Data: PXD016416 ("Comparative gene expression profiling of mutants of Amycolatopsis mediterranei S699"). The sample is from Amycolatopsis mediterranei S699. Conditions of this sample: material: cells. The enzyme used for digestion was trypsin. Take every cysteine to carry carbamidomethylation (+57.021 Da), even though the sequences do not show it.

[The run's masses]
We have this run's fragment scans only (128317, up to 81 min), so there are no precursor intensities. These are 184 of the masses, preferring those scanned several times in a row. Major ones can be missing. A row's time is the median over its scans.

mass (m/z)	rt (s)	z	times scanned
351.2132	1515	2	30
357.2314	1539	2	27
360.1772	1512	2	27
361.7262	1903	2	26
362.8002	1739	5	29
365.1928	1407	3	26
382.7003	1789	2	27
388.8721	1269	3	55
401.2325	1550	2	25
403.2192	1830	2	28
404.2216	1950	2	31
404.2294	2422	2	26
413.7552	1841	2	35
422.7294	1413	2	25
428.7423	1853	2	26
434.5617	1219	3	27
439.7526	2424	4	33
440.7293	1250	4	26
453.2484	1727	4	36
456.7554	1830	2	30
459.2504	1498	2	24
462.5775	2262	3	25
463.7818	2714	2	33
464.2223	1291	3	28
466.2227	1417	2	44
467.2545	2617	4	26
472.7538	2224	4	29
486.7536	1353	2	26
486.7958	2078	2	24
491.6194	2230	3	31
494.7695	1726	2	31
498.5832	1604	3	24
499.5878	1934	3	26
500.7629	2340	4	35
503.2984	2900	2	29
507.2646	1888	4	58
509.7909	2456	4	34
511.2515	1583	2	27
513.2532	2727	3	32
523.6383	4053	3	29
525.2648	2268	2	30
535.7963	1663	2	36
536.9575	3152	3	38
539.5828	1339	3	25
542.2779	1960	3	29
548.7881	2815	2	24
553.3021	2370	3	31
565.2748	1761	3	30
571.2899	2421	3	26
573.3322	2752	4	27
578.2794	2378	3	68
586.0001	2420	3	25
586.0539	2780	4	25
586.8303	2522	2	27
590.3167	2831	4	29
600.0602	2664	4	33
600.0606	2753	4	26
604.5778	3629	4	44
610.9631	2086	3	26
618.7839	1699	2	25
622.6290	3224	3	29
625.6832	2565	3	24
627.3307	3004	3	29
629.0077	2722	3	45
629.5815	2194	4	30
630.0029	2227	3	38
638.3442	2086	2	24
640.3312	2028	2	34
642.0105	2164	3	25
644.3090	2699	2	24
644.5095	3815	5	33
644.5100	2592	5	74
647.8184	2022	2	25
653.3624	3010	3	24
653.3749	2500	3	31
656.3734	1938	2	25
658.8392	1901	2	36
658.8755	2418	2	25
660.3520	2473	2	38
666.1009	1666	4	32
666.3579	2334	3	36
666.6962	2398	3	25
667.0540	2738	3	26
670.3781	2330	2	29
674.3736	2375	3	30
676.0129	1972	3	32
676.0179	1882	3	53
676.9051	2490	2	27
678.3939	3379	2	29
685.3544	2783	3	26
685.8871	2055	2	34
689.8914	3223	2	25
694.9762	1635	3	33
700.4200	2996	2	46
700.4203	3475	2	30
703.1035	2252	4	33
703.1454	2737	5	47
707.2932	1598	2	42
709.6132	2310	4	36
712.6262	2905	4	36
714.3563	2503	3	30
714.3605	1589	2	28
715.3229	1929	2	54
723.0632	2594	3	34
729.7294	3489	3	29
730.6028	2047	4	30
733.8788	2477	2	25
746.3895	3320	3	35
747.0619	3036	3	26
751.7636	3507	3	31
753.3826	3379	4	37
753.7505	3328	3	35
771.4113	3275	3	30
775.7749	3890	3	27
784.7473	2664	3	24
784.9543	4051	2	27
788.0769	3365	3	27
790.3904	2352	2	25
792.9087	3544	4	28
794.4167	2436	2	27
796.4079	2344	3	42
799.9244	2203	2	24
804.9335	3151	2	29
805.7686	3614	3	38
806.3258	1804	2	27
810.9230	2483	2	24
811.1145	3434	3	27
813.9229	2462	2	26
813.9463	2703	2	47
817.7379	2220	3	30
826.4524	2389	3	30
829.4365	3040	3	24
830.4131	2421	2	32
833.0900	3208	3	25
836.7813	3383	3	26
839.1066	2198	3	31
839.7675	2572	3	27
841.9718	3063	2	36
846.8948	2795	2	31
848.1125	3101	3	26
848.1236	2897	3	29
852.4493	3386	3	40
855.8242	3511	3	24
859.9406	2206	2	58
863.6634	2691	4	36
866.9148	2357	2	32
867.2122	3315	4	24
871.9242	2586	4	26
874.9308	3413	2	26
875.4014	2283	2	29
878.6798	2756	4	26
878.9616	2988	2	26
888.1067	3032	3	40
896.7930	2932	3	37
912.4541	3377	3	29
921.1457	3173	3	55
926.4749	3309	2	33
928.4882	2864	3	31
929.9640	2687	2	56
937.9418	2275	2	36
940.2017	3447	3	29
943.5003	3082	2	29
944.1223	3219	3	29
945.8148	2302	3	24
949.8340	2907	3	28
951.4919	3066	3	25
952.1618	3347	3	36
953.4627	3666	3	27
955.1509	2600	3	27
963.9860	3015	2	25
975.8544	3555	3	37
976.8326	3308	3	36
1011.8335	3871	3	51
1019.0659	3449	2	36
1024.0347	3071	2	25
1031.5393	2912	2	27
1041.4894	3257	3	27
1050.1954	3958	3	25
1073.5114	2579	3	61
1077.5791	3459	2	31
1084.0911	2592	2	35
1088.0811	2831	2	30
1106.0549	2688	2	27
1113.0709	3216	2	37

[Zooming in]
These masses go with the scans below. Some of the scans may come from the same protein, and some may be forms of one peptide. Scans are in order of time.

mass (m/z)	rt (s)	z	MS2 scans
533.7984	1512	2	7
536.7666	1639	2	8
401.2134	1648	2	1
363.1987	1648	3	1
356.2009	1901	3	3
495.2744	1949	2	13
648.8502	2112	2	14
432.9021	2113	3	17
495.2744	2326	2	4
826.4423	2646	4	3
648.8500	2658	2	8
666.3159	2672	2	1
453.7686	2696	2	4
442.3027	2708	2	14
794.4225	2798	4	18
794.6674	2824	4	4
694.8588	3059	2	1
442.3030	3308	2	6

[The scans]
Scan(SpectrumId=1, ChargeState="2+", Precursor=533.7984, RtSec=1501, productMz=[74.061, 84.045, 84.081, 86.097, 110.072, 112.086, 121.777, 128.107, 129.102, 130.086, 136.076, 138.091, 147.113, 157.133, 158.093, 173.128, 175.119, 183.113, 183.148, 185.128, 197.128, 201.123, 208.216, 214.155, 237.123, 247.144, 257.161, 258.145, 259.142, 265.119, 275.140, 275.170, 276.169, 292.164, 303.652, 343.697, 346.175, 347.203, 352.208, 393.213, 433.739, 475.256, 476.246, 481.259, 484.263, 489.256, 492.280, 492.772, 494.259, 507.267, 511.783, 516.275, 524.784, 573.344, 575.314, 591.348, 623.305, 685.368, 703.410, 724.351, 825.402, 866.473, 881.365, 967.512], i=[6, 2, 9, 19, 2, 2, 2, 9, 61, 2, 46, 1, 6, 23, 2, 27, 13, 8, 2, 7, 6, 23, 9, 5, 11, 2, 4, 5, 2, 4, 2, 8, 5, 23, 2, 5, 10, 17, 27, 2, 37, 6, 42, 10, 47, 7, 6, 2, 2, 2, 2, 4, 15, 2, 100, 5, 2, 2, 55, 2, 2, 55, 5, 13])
Sequence: VTYKVEATR
Match confidence: 0.99
Source protein: DNA-directed RNA polymerase subunit alpha (rpoA, A0A9R0NRB7)
Annotation: y1 = 175.119, y2 = 276.169, y3 = 347.203, y4 = 476.246, y5 = 575.314, y6 = 703.410, y6++ = 352.208, y7 = 866.473, y7++ = 433.739, y8 = 967.512, y8++ = 484.263, b2 = 201.123, b4 = 492.280, b5 = 591.348, y1-NH3 = 158.093, y2-NH3 = 259.142, y6-NH3++ = 343.697, b2-H2O = 183.113, b3-H2O = 346.175, b4-NH3 = 475.256, b5-H2O = 573.344, a2 = 173.128, int(TY-CO) = 237.123, int(TY) = 265.119, int(YK) = 292.164, int(TYK) = 393.213, imm T = 74.061, imm E-H2O = 84.045, imm K-NH3 = 84.081, imm R-NH3 = 112.086, imm Y = 136.076

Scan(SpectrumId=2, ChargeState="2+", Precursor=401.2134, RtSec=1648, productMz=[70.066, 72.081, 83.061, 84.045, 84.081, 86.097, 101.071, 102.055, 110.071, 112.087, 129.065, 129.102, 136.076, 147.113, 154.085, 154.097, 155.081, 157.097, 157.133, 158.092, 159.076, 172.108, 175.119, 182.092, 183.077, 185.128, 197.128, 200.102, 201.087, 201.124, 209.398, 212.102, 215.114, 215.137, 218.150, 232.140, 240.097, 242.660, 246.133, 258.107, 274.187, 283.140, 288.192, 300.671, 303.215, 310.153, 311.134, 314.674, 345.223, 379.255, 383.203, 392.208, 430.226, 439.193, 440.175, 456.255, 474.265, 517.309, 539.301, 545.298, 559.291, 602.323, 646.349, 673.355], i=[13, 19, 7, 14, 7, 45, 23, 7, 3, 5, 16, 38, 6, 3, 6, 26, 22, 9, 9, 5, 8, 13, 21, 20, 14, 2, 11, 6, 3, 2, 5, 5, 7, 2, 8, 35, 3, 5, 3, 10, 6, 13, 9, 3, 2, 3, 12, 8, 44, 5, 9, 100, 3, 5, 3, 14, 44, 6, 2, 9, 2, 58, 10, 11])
Sequence: QAGAEIGR
Match confidence: 0.99
Source protein: DNA-directed RNA polymerase subunit alpha (rpoA, A0A9R0NRB7)
Annotation: y1 = 175.119, y2 = 232.140, y3 = 345.223, y4 = 474.265, y5 = 545.298, y6 = 602.323, y7 = 673.355, b2 = 200.102, y1-NH3 = 158.092, y2-NH3 = 215.114, y4-H2O = 456.255, b2-H2O = 182.092, b2-NH3 = 183.077, b3-NH3 = 240.097, b4-H2O = 310.153, b4-NH3 = 311.134, b5-H2O = 439.193, b5-NH3 = 440.175, a1 = 101.071, a2 = 172.108, precursor-H2O++ = 392.208, int(AG) = 129.065, int(AE) = 201.087, int(GAE) = 258.107, imm E-H2O = 84.045, imm L/I = 86.097, imm E = 102.055, imm R-NH3 = 112.087

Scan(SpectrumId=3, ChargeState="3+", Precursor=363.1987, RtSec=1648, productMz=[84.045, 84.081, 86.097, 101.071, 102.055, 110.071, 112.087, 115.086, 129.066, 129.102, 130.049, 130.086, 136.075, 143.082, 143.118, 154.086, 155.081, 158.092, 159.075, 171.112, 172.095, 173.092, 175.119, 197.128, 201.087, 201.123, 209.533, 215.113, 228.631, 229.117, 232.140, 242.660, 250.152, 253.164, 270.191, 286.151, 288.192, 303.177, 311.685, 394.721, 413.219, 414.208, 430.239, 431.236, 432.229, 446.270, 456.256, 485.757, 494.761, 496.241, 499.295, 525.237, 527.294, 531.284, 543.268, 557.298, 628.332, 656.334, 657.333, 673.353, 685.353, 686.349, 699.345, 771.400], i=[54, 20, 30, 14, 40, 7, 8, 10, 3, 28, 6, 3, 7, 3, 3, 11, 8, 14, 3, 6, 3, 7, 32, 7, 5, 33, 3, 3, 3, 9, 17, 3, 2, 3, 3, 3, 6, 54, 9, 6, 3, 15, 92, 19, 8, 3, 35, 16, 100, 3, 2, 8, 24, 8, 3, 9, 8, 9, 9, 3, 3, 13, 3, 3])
Sequence: VEATRVEQR
Match confidence: 0.99
Source protein: DNA-directed RNA polymerase subunit alpha (rpoA, A0A9R0NRB7)
Annotation: y1 = 175.119, y2 = 303.177, y4 = 531.284, y6++ = 394.721, y7++ = 430.239, y8++ = 494.761, b2 = 229.117, b5 = 557.298, y1-NH3 = 158.092, y2-NH3 = 286.151, y3-H2O = 414.208, y8-H2O++ = 485.757, a2 = 201.123, int(AT-H2O) = 155.081, int(AT) = 173.092, int(EA) = 201.087, imm E-H2O = 84.045, imm Q = 101.071, imm E = 102.055, imm R-NH3 = 112.087
Likely co-fragmented peptide: LRADAEQAGR (3+), giving y2 = 232.140, b2 = 270.191, y4 = 431.236, b4 = 456.256, b5 = 527.294, b6 = 656.334

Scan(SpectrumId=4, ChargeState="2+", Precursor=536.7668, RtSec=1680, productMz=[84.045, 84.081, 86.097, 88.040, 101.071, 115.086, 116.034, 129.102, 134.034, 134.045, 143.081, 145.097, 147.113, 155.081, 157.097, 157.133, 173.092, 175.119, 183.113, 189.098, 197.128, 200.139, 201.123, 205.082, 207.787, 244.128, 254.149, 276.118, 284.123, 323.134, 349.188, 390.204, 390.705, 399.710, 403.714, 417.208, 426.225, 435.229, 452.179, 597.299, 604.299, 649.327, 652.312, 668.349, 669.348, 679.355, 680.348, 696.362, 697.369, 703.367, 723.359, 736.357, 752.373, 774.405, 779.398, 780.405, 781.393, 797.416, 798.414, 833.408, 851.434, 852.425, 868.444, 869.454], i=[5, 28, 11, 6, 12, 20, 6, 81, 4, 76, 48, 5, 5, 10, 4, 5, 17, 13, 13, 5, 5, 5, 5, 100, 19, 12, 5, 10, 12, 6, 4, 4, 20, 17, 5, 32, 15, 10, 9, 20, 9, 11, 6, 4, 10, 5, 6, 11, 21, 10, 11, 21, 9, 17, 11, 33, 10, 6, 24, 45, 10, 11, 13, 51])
Sequence: KQGPGEVTAAD
Match confidence: 0.99
Source protein: DNA-directed RNA polymerase subunit alpha (rpoA, A0A9R0NRB7)
Annotation: y1 = 134.045, y2 = 205.082, y3 = 276.118, b6 = 597.299, b7 = 696.362, b8 = 797.416, b9 = 868.444, y1-H2O = 116.034, b8-H2O = 779.398, b8-H2O++ = 390.204, int(TAA) = 244.128, int(PGE) = 284.123, imm E-H2O = 84.045, imm K-NH3 = 84.081, imm D = 88.040, imm Q = 101.071

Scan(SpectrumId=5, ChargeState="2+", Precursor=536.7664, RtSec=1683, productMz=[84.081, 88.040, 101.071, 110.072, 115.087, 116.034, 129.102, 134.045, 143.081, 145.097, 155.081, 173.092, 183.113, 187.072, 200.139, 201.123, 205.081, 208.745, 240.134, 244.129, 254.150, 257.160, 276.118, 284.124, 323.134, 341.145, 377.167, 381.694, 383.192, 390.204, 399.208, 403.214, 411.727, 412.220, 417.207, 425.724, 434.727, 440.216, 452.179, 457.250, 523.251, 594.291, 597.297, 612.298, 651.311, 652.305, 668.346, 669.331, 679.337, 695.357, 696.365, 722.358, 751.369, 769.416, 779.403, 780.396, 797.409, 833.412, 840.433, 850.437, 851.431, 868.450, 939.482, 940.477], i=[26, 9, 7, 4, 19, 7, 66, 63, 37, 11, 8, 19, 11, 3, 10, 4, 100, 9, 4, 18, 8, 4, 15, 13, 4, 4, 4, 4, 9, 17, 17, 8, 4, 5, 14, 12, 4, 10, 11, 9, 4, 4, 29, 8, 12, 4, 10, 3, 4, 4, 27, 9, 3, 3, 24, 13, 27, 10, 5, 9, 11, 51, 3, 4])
The same precursor as scan 4 and at about the same time. The peaks in common include that scan's b6, b7, b8, b9, y1, y2 and y3.
Sequence: KQGPGEVTAAD
Match confidence: 0.99
Source protein: DNA-directed RNA polymerase subunit alpha (rpoA, A0A9R0NRB7)
Annotation: y1 = 134.045, y2 = 205.081, y3 = 276.118, y4 = 377.167, b2 = 257.160, b6 = 597.297, b7 = 696.365, b8 = 797.409, b8++ = 399.208, b9 = 868.450, b9++ = 434.727, b10 = 939.482, y1-H2O = 116.034, y2-H2O = 187.072, b2-NH3 = 240.134, b7-NH3 = 679.337, b8-H2O = 779.403, b8-H2O++ = 390.204, b9-H2O = 850.437, b9-NH3 = 851.431, b9-H2O++ = 425.724, a8 = 769.416, int(AA-CO) = 115.087, int(AA) = 143.081, int(TA-CO) = 145.097, int(GP) = 155.081, int(TA) = 173.092, int(VT-H2O) = 183.113, int(VT) = 201.123, int(TAA) = 244.129, int(PGE) = 284.124, int(GPGE) = 341.145, int(PGEV) = 383.192, imm K-NH3 = 84.081, imm D = 88.040, imm Q = 101.071

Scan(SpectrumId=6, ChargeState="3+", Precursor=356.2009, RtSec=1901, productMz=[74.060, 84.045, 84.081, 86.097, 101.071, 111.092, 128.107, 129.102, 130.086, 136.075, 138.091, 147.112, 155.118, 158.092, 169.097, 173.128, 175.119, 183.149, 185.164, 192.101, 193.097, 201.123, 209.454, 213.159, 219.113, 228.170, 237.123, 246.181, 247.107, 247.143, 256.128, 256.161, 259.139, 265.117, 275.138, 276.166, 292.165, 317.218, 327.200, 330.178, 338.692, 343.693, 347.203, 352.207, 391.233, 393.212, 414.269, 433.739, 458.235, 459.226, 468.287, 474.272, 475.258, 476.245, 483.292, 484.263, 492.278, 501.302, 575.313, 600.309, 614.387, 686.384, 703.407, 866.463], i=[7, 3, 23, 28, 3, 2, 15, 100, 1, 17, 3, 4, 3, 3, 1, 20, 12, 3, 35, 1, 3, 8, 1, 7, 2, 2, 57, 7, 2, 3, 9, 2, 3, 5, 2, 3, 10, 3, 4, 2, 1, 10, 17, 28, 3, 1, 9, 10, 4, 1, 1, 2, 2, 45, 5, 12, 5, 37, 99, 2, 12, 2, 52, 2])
Same neutral mass as scan 1, in a different charge state, but 7 min later. Shared peaks include scan 1's y3, y4, y5, y6, y6++, y7, y7++ and y8++.
Sequence: VTYKVEATR
Match confidence: 0.99
Source protein: DNA-directed RNA polymerase subunit alpha (rpoA, A0A9R0NRB7)
Annotation: y1 = 175.119, y2 = 276.166, y3 = 347.203, y4 = 476.245, y5 = 575.313, y6 = 703.407, y6++ = 352.207, y7 = 866.463, y7++ = 433.739, y8++ = 484.263, b2 = 201.123, b4 = 492.278, y1-NH3 = 158.092, y2-NH3 = 259.139, y3-NH3 = 330.178, y4-H2O = 458.235, y6-NH3 = 686.384, y6-NH3++ = 343.693, b4-H2O = 474.272, b4-NH3 = 475.258, a2 = 173.128, int(KV) = 228.170, int(TY-CO) = 237.123, int(TY-H2O) = 247.107, int(TY) = 265.117, int(YK) = 292.165, int(YKV) = 391.233, int(TYK) = 393.212, imm T = 74.060, imm E-H2O = 84.045, imm K-NH3 = 84.081, imm Y = 136.075

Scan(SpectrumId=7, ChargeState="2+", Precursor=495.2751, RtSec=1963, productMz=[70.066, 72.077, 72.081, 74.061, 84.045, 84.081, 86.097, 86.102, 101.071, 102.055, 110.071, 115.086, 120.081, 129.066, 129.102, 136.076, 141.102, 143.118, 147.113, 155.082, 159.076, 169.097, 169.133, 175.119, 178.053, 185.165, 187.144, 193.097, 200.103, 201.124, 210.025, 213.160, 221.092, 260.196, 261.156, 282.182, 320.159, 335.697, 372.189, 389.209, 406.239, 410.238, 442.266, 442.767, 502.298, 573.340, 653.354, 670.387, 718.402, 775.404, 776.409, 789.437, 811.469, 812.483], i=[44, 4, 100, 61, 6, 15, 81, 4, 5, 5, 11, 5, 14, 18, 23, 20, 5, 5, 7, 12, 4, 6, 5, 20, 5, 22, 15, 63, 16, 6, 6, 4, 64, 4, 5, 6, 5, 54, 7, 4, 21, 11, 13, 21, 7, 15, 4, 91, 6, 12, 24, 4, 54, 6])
Sequence: GYVPALQNK
Match confidence: 0.99
Source protein: DNA-directed RNA polymerase subunit alpha (rpoA, A0A9R0NRB7)
Annotation: y1 = 147.113, y2 = 261.156, y3 = 389.209, y4 = 502.298, y5 = 573.340, y6 = 670.387, y6++ = 335.697, b2 = 221.092, b3 = 320.159, y1-H2O = 129.102, y3-NH3 = 372.189, y6-NH3 = 653.354, a2 = 193.097, int(PA-CO) = 141.102, int(PA) = 169.097, int(PAL) = 282.182, int(PALQ) = 410.238, imm P = 70.066, imm V = 72.081, imm Q-NH3 = 84.045, imm K-NH3 = 84.081, imm L/I = 86.097, imm Q = 101.071, imm Y = 136.076

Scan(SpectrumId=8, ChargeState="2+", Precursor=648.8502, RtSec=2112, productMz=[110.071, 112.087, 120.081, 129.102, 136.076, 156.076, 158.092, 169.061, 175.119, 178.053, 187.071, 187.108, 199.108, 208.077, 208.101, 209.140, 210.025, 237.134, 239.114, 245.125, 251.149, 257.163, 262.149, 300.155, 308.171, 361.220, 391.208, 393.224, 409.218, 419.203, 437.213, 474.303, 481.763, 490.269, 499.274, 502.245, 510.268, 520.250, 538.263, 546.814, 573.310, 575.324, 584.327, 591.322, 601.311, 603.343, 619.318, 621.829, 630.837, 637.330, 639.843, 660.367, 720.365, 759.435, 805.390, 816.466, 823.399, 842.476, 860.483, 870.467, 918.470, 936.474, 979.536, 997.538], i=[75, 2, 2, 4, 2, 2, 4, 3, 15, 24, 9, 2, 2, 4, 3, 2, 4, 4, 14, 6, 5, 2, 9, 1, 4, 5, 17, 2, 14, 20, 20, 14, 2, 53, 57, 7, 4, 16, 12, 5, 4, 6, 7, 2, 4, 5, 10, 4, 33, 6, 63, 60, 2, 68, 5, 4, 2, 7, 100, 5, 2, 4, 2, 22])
Sequence: EGIHTVGELVSR
Match confidence: 0.99
Source protein: DNA-directed RNA polymerase subunit alpha (rpoA, A0A9R0NRB7)
Annotation: y1 = 175.119, y2 = 262.149, y3 = 361.220, y4 = 474.303, y5 = 603.343, y6 = 660.367, y7 = 759.435, y8 = 860.483, y9 = 997.538, y9++ = 499.274, y11++ = 584.327, b2 = 187.071, b3 = 300.155, b4 = 437.213, b5 = 538.263, b6 = 637.330, b8 = 823.399, b9 = 936.474, y1-NH3 = 158.092, y2-NH3 = 245.125, y8-H2O = 842.476, y9-H2O = 979.536, y9-H2O++ = 490.269, y10-H2O++ = 546.814, y11-H2O++ = 575.324, b2-H2O = 169.061, b4-H2O = 419.203, b5-H2O = 520.250, b6-H2O = 619.318, b8-H2O = 805.390, b9-H2O = 918.470, a4 = 409.218, a5 = 510.268, precursor-H2O++ = 639.843, int(VS) = 187.108, int(HT) = 239.114, int(IH) = 251.149, int(GIH) = 308.171, imm H = 110.071, imm R-NH3 = 112.087

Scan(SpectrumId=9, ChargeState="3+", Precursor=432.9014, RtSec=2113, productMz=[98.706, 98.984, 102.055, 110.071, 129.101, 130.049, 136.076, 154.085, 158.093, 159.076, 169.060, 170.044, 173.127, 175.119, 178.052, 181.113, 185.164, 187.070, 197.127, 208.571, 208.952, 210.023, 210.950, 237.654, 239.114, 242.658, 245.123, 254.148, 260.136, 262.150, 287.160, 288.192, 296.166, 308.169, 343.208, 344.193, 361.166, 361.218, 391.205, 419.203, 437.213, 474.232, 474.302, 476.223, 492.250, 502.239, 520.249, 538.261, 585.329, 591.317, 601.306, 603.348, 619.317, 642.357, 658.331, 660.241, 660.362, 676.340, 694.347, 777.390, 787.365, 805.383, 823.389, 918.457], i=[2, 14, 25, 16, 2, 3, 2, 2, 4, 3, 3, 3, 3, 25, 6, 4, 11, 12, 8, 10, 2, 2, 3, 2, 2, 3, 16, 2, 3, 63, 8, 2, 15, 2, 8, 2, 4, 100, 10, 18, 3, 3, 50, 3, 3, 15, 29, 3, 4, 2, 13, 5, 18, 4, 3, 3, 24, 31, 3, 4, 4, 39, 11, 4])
The same neutral mass as scan 8, at another charge and at about the same time. Shared peaks include that scan's b5, b8, y1, y2, y3, y4, y5 and y6.
Sequence: EGIHTVGELVSR
Match confidence: 0.99
Source protein: DNA-directed RNA polymerase subunit alpha (rpoA, A0A9R0NRB7)
Annotation: y1 = 175.119, y2 = 262.150, y3 = 361.218, y3++ = 181.113, y4 = 474.302, y4++ = 237.654, y5 = 603.348, y6 = 660.362, b2 = 187.070, b4 = 437.213, b5 = 538.261, b7 = 694.347, b8 = 823.389, y1-NH3 = 158.093, y2-NH3 = 245.123, y3-H2O = 343.208, y3-NH3 = 344.193, y5-H2O = 585.329, y6-H2O = 642.357, b2-H2O = 169.060, b4-H2O = 419.203, b5-H2O = 520.249, b6-H2O = 619.317, b7-H2O = 676.340, b8-H2O = 805.383, b9-H2O = 918.457, a1 = 102.055, a2 = 159.076, int(HT) = 239.114, int(GIH) = 308.169, imm H = 110.071

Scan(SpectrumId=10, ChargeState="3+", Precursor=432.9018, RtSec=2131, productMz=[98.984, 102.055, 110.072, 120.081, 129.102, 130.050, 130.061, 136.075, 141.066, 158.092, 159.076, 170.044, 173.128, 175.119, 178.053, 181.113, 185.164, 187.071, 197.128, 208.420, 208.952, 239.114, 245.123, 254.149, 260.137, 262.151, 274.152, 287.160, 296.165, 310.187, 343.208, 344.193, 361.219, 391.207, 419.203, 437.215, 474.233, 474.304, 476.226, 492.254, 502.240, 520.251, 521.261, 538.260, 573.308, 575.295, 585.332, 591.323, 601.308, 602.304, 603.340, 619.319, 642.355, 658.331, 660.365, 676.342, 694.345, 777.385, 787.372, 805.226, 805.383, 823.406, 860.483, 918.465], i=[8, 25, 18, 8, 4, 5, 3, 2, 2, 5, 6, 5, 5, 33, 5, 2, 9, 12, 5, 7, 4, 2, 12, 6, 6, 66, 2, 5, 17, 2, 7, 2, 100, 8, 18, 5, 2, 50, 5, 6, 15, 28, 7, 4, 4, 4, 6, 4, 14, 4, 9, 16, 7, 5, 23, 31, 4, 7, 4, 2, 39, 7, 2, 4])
The same precursor as scan 9 and at about the same time. The peaks in common include that scan's b7, y1, y2, y3, y3++, y4, y5 and y6.
Sequence: EGIHTVGELVSR
Match confidence: 0.99
Source protein: DNA-directed RNA polymerase subunit alpha (rpoA, A0A9R0NRB7)
Annotation: y1 = 175.119, y2 = 262.151, y3 = 361.219, y3++ = 181.113, y4 = 474.304, y5 = 603.340, y6 = 660.365, y8 = 860.483, b2 = 187.071, b4 = 437.215, b5 = 538.260, b7 = 694.345, y1-NH3 = 158.092, y2-NH3 = 245.123, y3-H2O = 343.208, y3-NH3 = 344.193, y5-H2O = 585.332, y6-H2O = 642.355, b4-H2O = 419.203, b5-H2O = 520.251, b6-H2O = 619.319, b7-H2O = 676.342, b8-H2O = 805.383, b9-H2O = 918.465, a1 = 102.055, a2 = 159.076, int(HT) = 239.114, imm H = 110.072

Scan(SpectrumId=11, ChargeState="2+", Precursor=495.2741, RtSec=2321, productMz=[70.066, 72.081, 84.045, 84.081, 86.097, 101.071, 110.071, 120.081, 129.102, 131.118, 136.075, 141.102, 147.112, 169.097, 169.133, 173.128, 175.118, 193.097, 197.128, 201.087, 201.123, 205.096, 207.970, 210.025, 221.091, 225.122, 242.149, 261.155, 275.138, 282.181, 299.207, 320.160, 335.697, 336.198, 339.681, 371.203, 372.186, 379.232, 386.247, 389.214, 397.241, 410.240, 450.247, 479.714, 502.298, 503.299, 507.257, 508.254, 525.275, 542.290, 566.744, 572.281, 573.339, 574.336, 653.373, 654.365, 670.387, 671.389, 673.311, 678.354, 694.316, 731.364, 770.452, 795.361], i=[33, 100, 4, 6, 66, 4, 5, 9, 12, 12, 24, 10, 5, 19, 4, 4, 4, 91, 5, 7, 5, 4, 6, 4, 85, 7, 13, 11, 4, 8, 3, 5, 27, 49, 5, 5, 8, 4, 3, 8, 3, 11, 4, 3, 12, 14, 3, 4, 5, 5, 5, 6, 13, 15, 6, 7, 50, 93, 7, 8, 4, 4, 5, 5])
Same precursor as scan 7, but 6 min later. Recurring here: scan 7's b3, y1, y2, y3, y4, y5, y6 and y6++.
Sequence: GYVPALQNK
Match confidence: 0.99
Source protein: DNA-directed RNA polymerase subunit alpha (rpoA, A0A9R0NRB7)
Annotation: y1 = 147.112, y2 = 261.155, y3 = 389.214, y4 = 502.298, y5 = 573.339, y6 = 670.387, y6++ = 335.697, b2 = 221.091, b3 = 320.160, y1-H2O = 129.102, y3-H2O = 371.203, y3-NH3 = 372.186, a2 = 193.097, int(PA-CO) = 141.102, int(PA) = 169.097, int(VP-CO) = 169.133, int(VP) = 197.128, int(LQ) = 242.149, int(PAL) = 282.181, int(PALQ) = 410.240, imm P = 70.066, imm V = 72.081, imm Q-NH3 = 84.045, imm K-NH3 = 84.081, imm L/I = 86.097, imm Q = 101.071, imm Y = 136.075

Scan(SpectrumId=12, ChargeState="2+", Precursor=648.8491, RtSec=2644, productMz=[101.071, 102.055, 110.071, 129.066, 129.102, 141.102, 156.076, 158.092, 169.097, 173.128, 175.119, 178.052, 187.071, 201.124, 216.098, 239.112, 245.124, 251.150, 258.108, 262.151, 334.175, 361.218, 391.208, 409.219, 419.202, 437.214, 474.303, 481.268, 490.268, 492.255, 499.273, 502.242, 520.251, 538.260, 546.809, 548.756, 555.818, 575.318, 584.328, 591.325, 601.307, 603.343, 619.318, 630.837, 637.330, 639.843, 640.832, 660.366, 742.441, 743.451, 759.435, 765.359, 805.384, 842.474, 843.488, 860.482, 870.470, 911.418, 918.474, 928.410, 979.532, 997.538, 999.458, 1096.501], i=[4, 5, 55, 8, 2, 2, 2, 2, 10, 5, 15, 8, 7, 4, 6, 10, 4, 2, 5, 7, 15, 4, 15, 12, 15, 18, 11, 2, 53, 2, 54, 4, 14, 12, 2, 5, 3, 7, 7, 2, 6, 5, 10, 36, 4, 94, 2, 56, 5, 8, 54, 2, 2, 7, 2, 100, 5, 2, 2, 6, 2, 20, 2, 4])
The same neutral mass as scan 10, at another charge, but 9 min later. The peaks in common include scan 10's b5, y1, y2, y3, y4, y5, y6 and y8.
Sequence: EGIHTVGELVSR
Match confidence: 0.99
Source protein: DNA-directed RNA polymerase subunit alpha (rpoA, A0A9R0NRB7)
Annotation: y1 = 175.119, y2 = 262.151, y3 = 361.218, y4 = 474.303, y5 = 603.343, y6 = 660.366, y7 = 759.435, y8 = 860.482, y9 = 997.538, y9++ = 499.273, y10++ = 555.818, y11++ = 584.328, b2 = 187.071, b4 = 437.214, b5 = 538.260, b6 = 637.330, y1-NH3 = 158.092, y2-NH3 = 245.124, y8-H2O = 842.474, y9-H2O = 979.532, y9-H2O++ = 490.268, y10-H2O++ = 546.809, y11-H2O++ = 575.318, b4-H2O = 419.202, b5-H2O = 520.251, b6-H2O = 619.318, b8-H2O = 805.384, b9-H2O = 918.474, a1 = 102.055, a4 = 409.219, precursor-H2O++ = 639.843, int(TV-CO) = 173.128, int(TV) = 201.124, int(HT) = 239.112, int(IH) = 251.150, imm H = 110.071

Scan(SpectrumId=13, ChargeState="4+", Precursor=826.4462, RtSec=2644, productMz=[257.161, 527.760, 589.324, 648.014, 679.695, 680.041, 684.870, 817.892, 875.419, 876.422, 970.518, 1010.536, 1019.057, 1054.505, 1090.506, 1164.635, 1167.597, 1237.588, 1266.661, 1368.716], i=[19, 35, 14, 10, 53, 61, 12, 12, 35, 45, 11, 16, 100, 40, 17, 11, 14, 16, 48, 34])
Sequence: KQGPGEVTAADIVPPAGVTVHNPDLHIASLNGK
Match confidence: 0.60
Alternative assignments: other (0.40)
Source protein: DNA-directed RNA polymerase subunit alpha (rpoA, A0A9R0NRB7), if the peptide is right
Annotation: y6 = 589.324, y11 = 1164.635, y19++ = 970.518, y20++ = 1019.057, y20+++ = 679.695, b2 = 257.161, b11 = 1054.505, b11++ = 527.760, b12 = 1167.597, b13 = 1266.661, y20-NH3++ = 1010.536

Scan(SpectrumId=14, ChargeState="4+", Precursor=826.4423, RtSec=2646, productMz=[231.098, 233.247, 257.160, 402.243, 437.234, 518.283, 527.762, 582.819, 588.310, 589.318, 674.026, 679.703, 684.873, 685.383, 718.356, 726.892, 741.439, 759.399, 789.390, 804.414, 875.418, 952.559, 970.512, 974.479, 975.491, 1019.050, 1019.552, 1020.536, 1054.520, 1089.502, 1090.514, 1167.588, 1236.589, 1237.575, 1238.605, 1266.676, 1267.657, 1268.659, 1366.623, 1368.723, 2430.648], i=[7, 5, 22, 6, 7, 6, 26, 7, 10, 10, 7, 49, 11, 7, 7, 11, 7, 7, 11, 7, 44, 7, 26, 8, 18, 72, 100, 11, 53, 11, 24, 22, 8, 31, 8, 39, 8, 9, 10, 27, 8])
Sequence: KQGPGEVTAADIVPPAGVTVHNPDLHIASLNGK
Match confidence: 0.90
Source protein: DNA-directed RNA polymerase subunit alpha (rpoA, A0A9R0NRB7)
Annotation: y5 = 518.283, y9 = 952.559, y11++ = 582.819, y19++ = 970.512, y20++ = 1019.050, y20+++ = 679.703, b2 = 257.160, b11 = 1054.520, b11++ = 527.762, b12 = 1167.588, b13 = 1266.676, y7-NH3 = 685.383, y20++ M+1 = 1019.552
Likely co-fragmented peptide: LATEFDVSAEADNLR (2+), giving y3 = 402.243, y5 = 588.310, y8 = 875.418, y11 = 1236.589

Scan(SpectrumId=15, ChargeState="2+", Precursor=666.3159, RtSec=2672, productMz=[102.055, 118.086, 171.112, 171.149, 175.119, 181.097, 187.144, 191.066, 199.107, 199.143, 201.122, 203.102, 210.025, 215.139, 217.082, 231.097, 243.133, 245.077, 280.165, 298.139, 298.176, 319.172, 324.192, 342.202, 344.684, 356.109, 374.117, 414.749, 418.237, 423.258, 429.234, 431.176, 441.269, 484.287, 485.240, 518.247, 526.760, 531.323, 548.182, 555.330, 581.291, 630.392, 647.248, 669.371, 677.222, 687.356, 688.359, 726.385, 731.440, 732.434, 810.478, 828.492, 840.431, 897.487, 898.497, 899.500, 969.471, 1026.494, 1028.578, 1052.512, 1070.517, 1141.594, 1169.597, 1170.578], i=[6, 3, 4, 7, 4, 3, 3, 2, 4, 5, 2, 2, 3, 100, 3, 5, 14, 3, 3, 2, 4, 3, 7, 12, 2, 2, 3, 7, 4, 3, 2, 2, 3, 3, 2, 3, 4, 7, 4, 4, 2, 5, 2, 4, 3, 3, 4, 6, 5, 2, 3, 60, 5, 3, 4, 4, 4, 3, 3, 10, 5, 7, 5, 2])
Sequence: ELVVSSEEDEPV
Match confidence: 0.75
Alternative assignments: other (0.25)
Source protein: DNA-directed RNA polymerase subunit alpha (rpoA, A0A9R0NRB7), if the peptide is right
Annotation: y1 = 118.086, y2 = 215.139, b2 = 243.133, b3 = 342.202, b4 = 441.269, b3-H2O = 324.192, b4-H2O = 423.258, a1 = 102.055, int(EED-H2O) = 356.109, int(EED) = 374.117

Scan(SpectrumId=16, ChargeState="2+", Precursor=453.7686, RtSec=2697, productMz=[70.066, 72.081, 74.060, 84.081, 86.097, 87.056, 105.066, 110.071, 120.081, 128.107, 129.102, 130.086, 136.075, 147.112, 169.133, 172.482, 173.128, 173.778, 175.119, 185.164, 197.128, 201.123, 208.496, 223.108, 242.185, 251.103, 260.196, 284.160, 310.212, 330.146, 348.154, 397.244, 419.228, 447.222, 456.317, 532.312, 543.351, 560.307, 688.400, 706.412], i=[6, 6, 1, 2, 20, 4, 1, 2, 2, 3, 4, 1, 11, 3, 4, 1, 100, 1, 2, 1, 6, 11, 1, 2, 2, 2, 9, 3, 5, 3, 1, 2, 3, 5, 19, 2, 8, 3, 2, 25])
Sequence: SIYSPVLK
Match confidence: 0.99
Source protein: DNA-directed RNA polymerase subunit alpha (rpoA, A0A9R0NRB7)
Annotation: y1 = 147.112, y2 = 260.196, y4 = 456.317, y5 = 543.351, y6 = 706.412, b2 = 201.123, y1-H2O = 129.102, y1-NH3 = 130.086, y2-H2O = 242.185, y6-H2O = 688.400, a2 = 173.128, int(PV-CO) = 169.133, int(PV) = 197.128, int(YS-CO) = 223.108, int(YS) = 251.103, int(SPV) = 284.160, int(PVL) = 310.212, int(YSP-H2O) = 330.146, int(YSP) = 348.154, int(SPVL) = 397.244, int(YSPV) = 447.222, imm P = 70.066, imm V = 72.081, imm K-NH3 = 84.081, imm L/I = 86.097, imm Y = 136.075

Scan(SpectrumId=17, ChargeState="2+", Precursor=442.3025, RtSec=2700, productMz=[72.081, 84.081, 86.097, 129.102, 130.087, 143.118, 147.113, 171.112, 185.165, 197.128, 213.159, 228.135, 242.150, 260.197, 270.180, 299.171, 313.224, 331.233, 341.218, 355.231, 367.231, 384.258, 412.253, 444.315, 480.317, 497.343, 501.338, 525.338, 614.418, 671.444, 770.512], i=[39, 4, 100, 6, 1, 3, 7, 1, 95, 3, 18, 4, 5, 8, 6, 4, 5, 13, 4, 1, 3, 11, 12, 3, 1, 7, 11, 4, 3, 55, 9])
Sequence: LVGLGLALK
Match confidence: 0.99
Source protein: DNA-directed RNA polymerase subunit alpha (rpoA, A0A9R0NRB7)
Annotation: y1 = 147.113, y2 = 260.197, y3 = 331.233, y4 = 444.315, y5 = 501.338, y6 = 614.418, y7 = 671.444, y8 = 770.512, b2 = 213.159, b3 = 270.180, y1-H2O = 129.102, y1-NH3 = 130.087, y3-H2O = 313.224, a2 = 185.165, int(GL-CO) = 143.118, int(GL) = 171.112, int(GLG) = 228.135, int(GLA) = 242.150, int(GLGL) = 341.218, int(LGLA) = 355.231, imm V = 72.081, imm K-NH3 = 84.081, imm L/I = 86.097

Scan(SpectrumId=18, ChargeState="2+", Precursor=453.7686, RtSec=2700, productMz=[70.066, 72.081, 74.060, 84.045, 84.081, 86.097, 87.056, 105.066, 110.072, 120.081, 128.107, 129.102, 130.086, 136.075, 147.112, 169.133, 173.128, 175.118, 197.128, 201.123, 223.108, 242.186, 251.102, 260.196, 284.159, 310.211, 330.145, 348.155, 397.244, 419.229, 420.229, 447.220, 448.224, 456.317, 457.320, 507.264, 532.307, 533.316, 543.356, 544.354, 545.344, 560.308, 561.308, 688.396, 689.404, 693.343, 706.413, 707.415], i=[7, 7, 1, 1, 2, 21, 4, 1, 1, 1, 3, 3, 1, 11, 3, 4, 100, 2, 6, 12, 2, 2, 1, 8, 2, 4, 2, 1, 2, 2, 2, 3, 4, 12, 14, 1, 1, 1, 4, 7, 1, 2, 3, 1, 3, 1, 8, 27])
Same precursor as scan 16 and at about the same time. The peaks in common include that scan's b2, y1, y2, y4 and y6.
Sequence: SIYSPVLK
Match confidence: 0.98
Source protein: DNA-directed RNA polymerase subunit alpha (rpoA, A0A9R0NRB7)
Annotation: y1 = 147.112, y2 = 260.196, y4 = 456.317, y6 = 706.413, b2 = 201.123, y1-H2O = 129.102, y1-NH3 = 130.086, y2-H2O = 242.186, y6-H2O = 688.396, a2 = 173.128, int(PV-CO) = 169.133, int(PV) = 197.128, int(YS-CO) = 223.108, int(YS) = 251.102, int(SPV) = 284.159, int(PVL) = 310.211, int(YSP-H2O) = 330.145, int(YSP) = 348.155, int(SPVL) = 397.244, int(YSPV) = 447.220, imm P = 70.066, imm V = 72.081, imm K-NH3 = 84.081, imm L/I = 86.097, imm Y = 136.075

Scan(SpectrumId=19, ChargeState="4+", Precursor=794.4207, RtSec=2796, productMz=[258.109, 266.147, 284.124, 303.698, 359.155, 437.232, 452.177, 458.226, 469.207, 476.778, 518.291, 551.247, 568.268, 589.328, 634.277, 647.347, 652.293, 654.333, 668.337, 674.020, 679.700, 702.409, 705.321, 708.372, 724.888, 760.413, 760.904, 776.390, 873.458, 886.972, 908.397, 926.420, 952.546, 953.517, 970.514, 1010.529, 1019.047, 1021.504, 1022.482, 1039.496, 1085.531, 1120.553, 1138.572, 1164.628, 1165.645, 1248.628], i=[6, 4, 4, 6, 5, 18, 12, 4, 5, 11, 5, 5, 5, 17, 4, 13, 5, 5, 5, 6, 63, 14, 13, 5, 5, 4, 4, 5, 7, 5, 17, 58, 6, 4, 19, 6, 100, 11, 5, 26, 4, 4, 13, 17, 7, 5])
Against scan 14, this peptide measures about 128.09 Da lighter. Shared peaks include that scan's y5, y9, y19++, y20++ and y20+++. Shifted by that mass: that scan's b11 to 926.420 (b10 here), b12 to 1039.496 (b11 here), b13 to 1138.572 (b12 here).
Sequence: QGPGEVTAADIVPPAGVTVHNPDLHIASLNGK
Match confidence: 0.90
Source protein: DNA-directed RNA polymerase subunit alpha (rpoA, A0A9R0NRB7)
Annotation: y5 = 518.291, y6 = 589.328, y7 = 702.409, y9 = 952.546, y9++ = 476.778, y11 = 1164.628, y13++ = 708.372, y19++ = 970.514, y19+++ = 647.347, y20++ = 1019.047, y20+++ = 679.700, b5 = 469.207, b6 = 568.268, b10 = 926.420, b11 = 1039.496, b12 = 1138.572, y20-NH3++ = 1010.529, b5-NH3 = 452.177, b6-NH3 = 551.247, b7-NH3 = 652.293, b10-H2O = 908.397, b11-H2O = 1021.504, b11-NH3 = 1022.482, b12-H2O = 1120.553, int(AAD) = 258.109, int(PPA) = 266.147, int(PGE) = 284.124, int(TAAD) = 359.155

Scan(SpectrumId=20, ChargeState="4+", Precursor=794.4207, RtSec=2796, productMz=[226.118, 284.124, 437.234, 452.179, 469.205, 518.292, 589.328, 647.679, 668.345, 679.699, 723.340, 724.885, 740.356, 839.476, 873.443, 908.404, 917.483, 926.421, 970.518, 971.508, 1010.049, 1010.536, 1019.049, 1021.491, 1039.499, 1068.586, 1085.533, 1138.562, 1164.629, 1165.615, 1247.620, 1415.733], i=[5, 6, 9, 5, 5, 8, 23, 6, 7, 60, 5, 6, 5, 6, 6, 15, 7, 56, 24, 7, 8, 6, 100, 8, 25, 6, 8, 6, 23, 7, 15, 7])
Same precursor as scan 19 and at about the same time. Recurring here: scan 19's b11, b12, y5, y6, y11, y19++, y20++ and y20+++.
Sequence: QGPGEVTAADIVPPAGVTVHNPDLHIASLNGK
Match confidence: 0.90
Source protein: DNA-directed RNA polymerase subunit alpha (rpoA, A0A9R0NRB7)
Annotation: y5 = 518.292, y6 = 589.328, y8 = 839.476, y11 = 1164.629, y13 = 1415.733, y19++ = 970.518, y20++ = 1019.049, y20+++ = 679.699, y21++ = 1068.586, b5 = 469.205, b8 = 740.356, b10 = 926.421, b11 = 1039.499, b12 = 1138.562, y20-H2O++ = 1010.049, y20-NH3++ = 1010.536, b5-NH3 = 452.179, b8-NH3 = 723.340, b10-H2O = 908.404, b11-H2O = 1021.491, int(PAG) = 226.118, int(PGE) = 284.124

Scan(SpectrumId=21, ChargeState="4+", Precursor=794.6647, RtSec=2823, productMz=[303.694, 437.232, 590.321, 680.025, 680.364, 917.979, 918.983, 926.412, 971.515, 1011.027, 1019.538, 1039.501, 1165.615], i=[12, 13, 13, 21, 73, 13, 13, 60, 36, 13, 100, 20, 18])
Compared with scan 19, this peptide measures about 0.98 Da heavier. Shared peaks include scan 19's b10 and b11. Moved by the same mass, divided by the ion's charge: that scan's y11 to 1165.615, y20++ to 1019.538, y20+++ to 680.025.
Sequence: QGPGEVTAADIVPPAGVTVHNPDLHIASLN[Deamidated]GK
Match confidence: 0.50
Alternative assignments: other (0.50)
Source protein: DNA-directed RNA polymerase subunit alpha (rpoA, A0A9R0NRB7), if the peptide is right
Annotation: y6 = 590.321, y11 = 1165.615, y20++ = 1019.538, y20+++ = 680.025, b10 = 926.412, b11 = 1039.501, y20-NH3++ = 1011.027

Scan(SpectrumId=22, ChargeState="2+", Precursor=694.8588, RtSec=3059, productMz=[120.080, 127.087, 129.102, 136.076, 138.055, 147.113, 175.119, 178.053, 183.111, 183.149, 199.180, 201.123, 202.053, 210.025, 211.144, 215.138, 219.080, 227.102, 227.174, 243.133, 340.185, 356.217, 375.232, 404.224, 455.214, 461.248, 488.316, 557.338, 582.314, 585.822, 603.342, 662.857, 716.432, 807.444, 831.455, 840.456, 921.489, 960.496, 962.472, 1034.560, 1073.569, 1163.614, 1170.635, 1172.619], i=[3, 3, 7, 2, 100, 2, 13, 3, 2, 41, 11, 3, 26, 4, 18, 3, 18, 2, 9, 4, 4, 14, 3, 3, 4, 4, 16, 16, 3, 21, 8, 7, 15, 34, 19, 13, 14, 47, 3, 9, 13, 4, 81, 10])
Sequence: AM[Oxidation]PIEDLDLTVR
Match confidence: 0.99
Source protein: DNA-directed RNA polymerase subunit alpha (rpoA, A0A9R0NRB7)
Annotation: y1 = 175.119, y3 = 375.232, y4 = 488.316, y5 = 603.342, y6 = 716.432, y7 = 831.455, y8 = 960.496, y9 = 1073.569, y10 = 1170.635, y10++ = 585.822, b2 = 219.080, precursor-CH4SO++ = 662.857, int(PIE) = 340.185, int(PIED) = 455.214

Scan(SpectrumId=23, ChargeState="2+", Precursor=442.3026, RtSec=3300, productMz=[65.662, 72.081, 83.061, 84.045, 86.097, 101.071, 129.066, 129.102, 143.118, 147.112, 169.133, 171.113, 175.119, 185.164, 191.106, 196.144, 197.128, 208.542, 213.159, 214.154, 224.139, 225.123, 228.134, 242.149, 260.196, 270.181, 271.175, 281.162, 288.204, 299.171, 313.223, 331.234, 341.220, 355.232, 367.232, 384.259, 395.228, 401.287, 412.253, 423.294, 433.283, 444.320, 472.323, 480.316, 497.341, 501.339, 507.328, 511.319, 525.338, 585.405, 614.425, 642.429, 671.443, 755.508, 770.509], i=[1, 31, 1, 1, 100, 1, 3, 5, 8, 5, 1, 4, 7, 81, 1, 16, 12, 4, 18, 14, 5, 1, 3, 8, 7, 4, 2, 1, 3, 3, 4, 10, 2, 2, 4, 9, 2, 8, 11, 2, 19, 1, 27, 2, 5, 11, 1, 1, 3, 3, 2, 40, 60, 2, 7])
The same precursor as scan 17, but 10 min later. Recurring here: scan 17's y1, y2, y3, y4, y5, y6, y7 and y8.
Sequence: LVGLGLALK
Match confidence: 0.99
Source protein: DNA-directed RNA polymerase subunit alpha (rpoA, A0A9R0NRB7)
Annotation: y1 = 147.112, y2 = 260.196, y3 = 331.234, y4 = 444.320, y5 = 501.339, y6 = 614.425, y7 = 671.443, y8 = 770.509, b2 = 213.159, b3 = 270.181, y1-H2O = 129.102, y3-H2O = 313.223, a2 = 185.164, int(GL-CO) = 143.118, int(GL) = 171.113, int(GLG) = 228.134, int(GLA) = 242.149, int(GLGL) = 341.220, int(LGLA) = 355.232, imm V = 72.081, imm L/I = 86.097

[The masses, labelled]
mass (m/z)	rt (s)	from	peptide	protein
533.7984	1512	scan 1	VTYKVEATR	rpoA
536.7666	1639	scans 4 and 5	KQGPGEVTAAD	rpoA
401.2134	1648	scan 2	QAGAEIGR	rpoA
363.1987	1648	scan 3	VEATRVEQR	rpoA
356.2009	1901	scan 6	VTYKVEATR	rpoA
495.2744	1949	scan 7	GYVPALQNK	rpoA
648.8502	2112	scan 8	EGIHTVGELVSR	rpoA
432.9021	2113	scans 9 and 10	EGIHTVGELVSR	rpoA
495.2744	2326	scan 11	GYVPALQNK	rpoA
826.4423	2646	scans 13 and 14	KQGPGEVTAADIVPPAGVTVHNPDLHIASLNGK	rpoA
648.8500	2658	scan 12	EGIHTVGELVSR	rpoA
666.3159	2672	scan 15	ELVVSSEEDEPV (uncertain)	rpoA, if the peptide is right
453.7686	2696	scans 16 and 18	SIYSPVLK	rpoA
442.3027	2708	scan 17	LVGLGLALK	rpoA
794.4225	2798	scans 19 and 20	QGPGEVTAADIVPPAGVTVHNPDLHIASLNGK	rpoA
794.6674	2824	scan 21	QGPGEVTAADIVPPAGVTVHNPDLHIASLN[Deamidated]GK (uncertain)	rpoA, if the peptide is right
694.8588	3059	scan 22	AM[Oxidation]PIEDLDLTVR	rpoA
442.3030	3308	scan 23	LVGLGLALK	rpoA

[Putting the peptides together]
- Scans 1, 2, 3, 4, 5, 6, 7, 8, 9, 10, 11, 12, 14, 16, 17, 18, 19, 20, 22 and 23: 11 peptides of DNA-directed RNA polymerase subunit alpha (rpoA, A0A9R0NRB7). These scans cover residues 99-131, 145-161, 166-186, 248-259, 267-278 and 301-309 of its 356 residues. Scans 13, 15 and 21 may belong here too.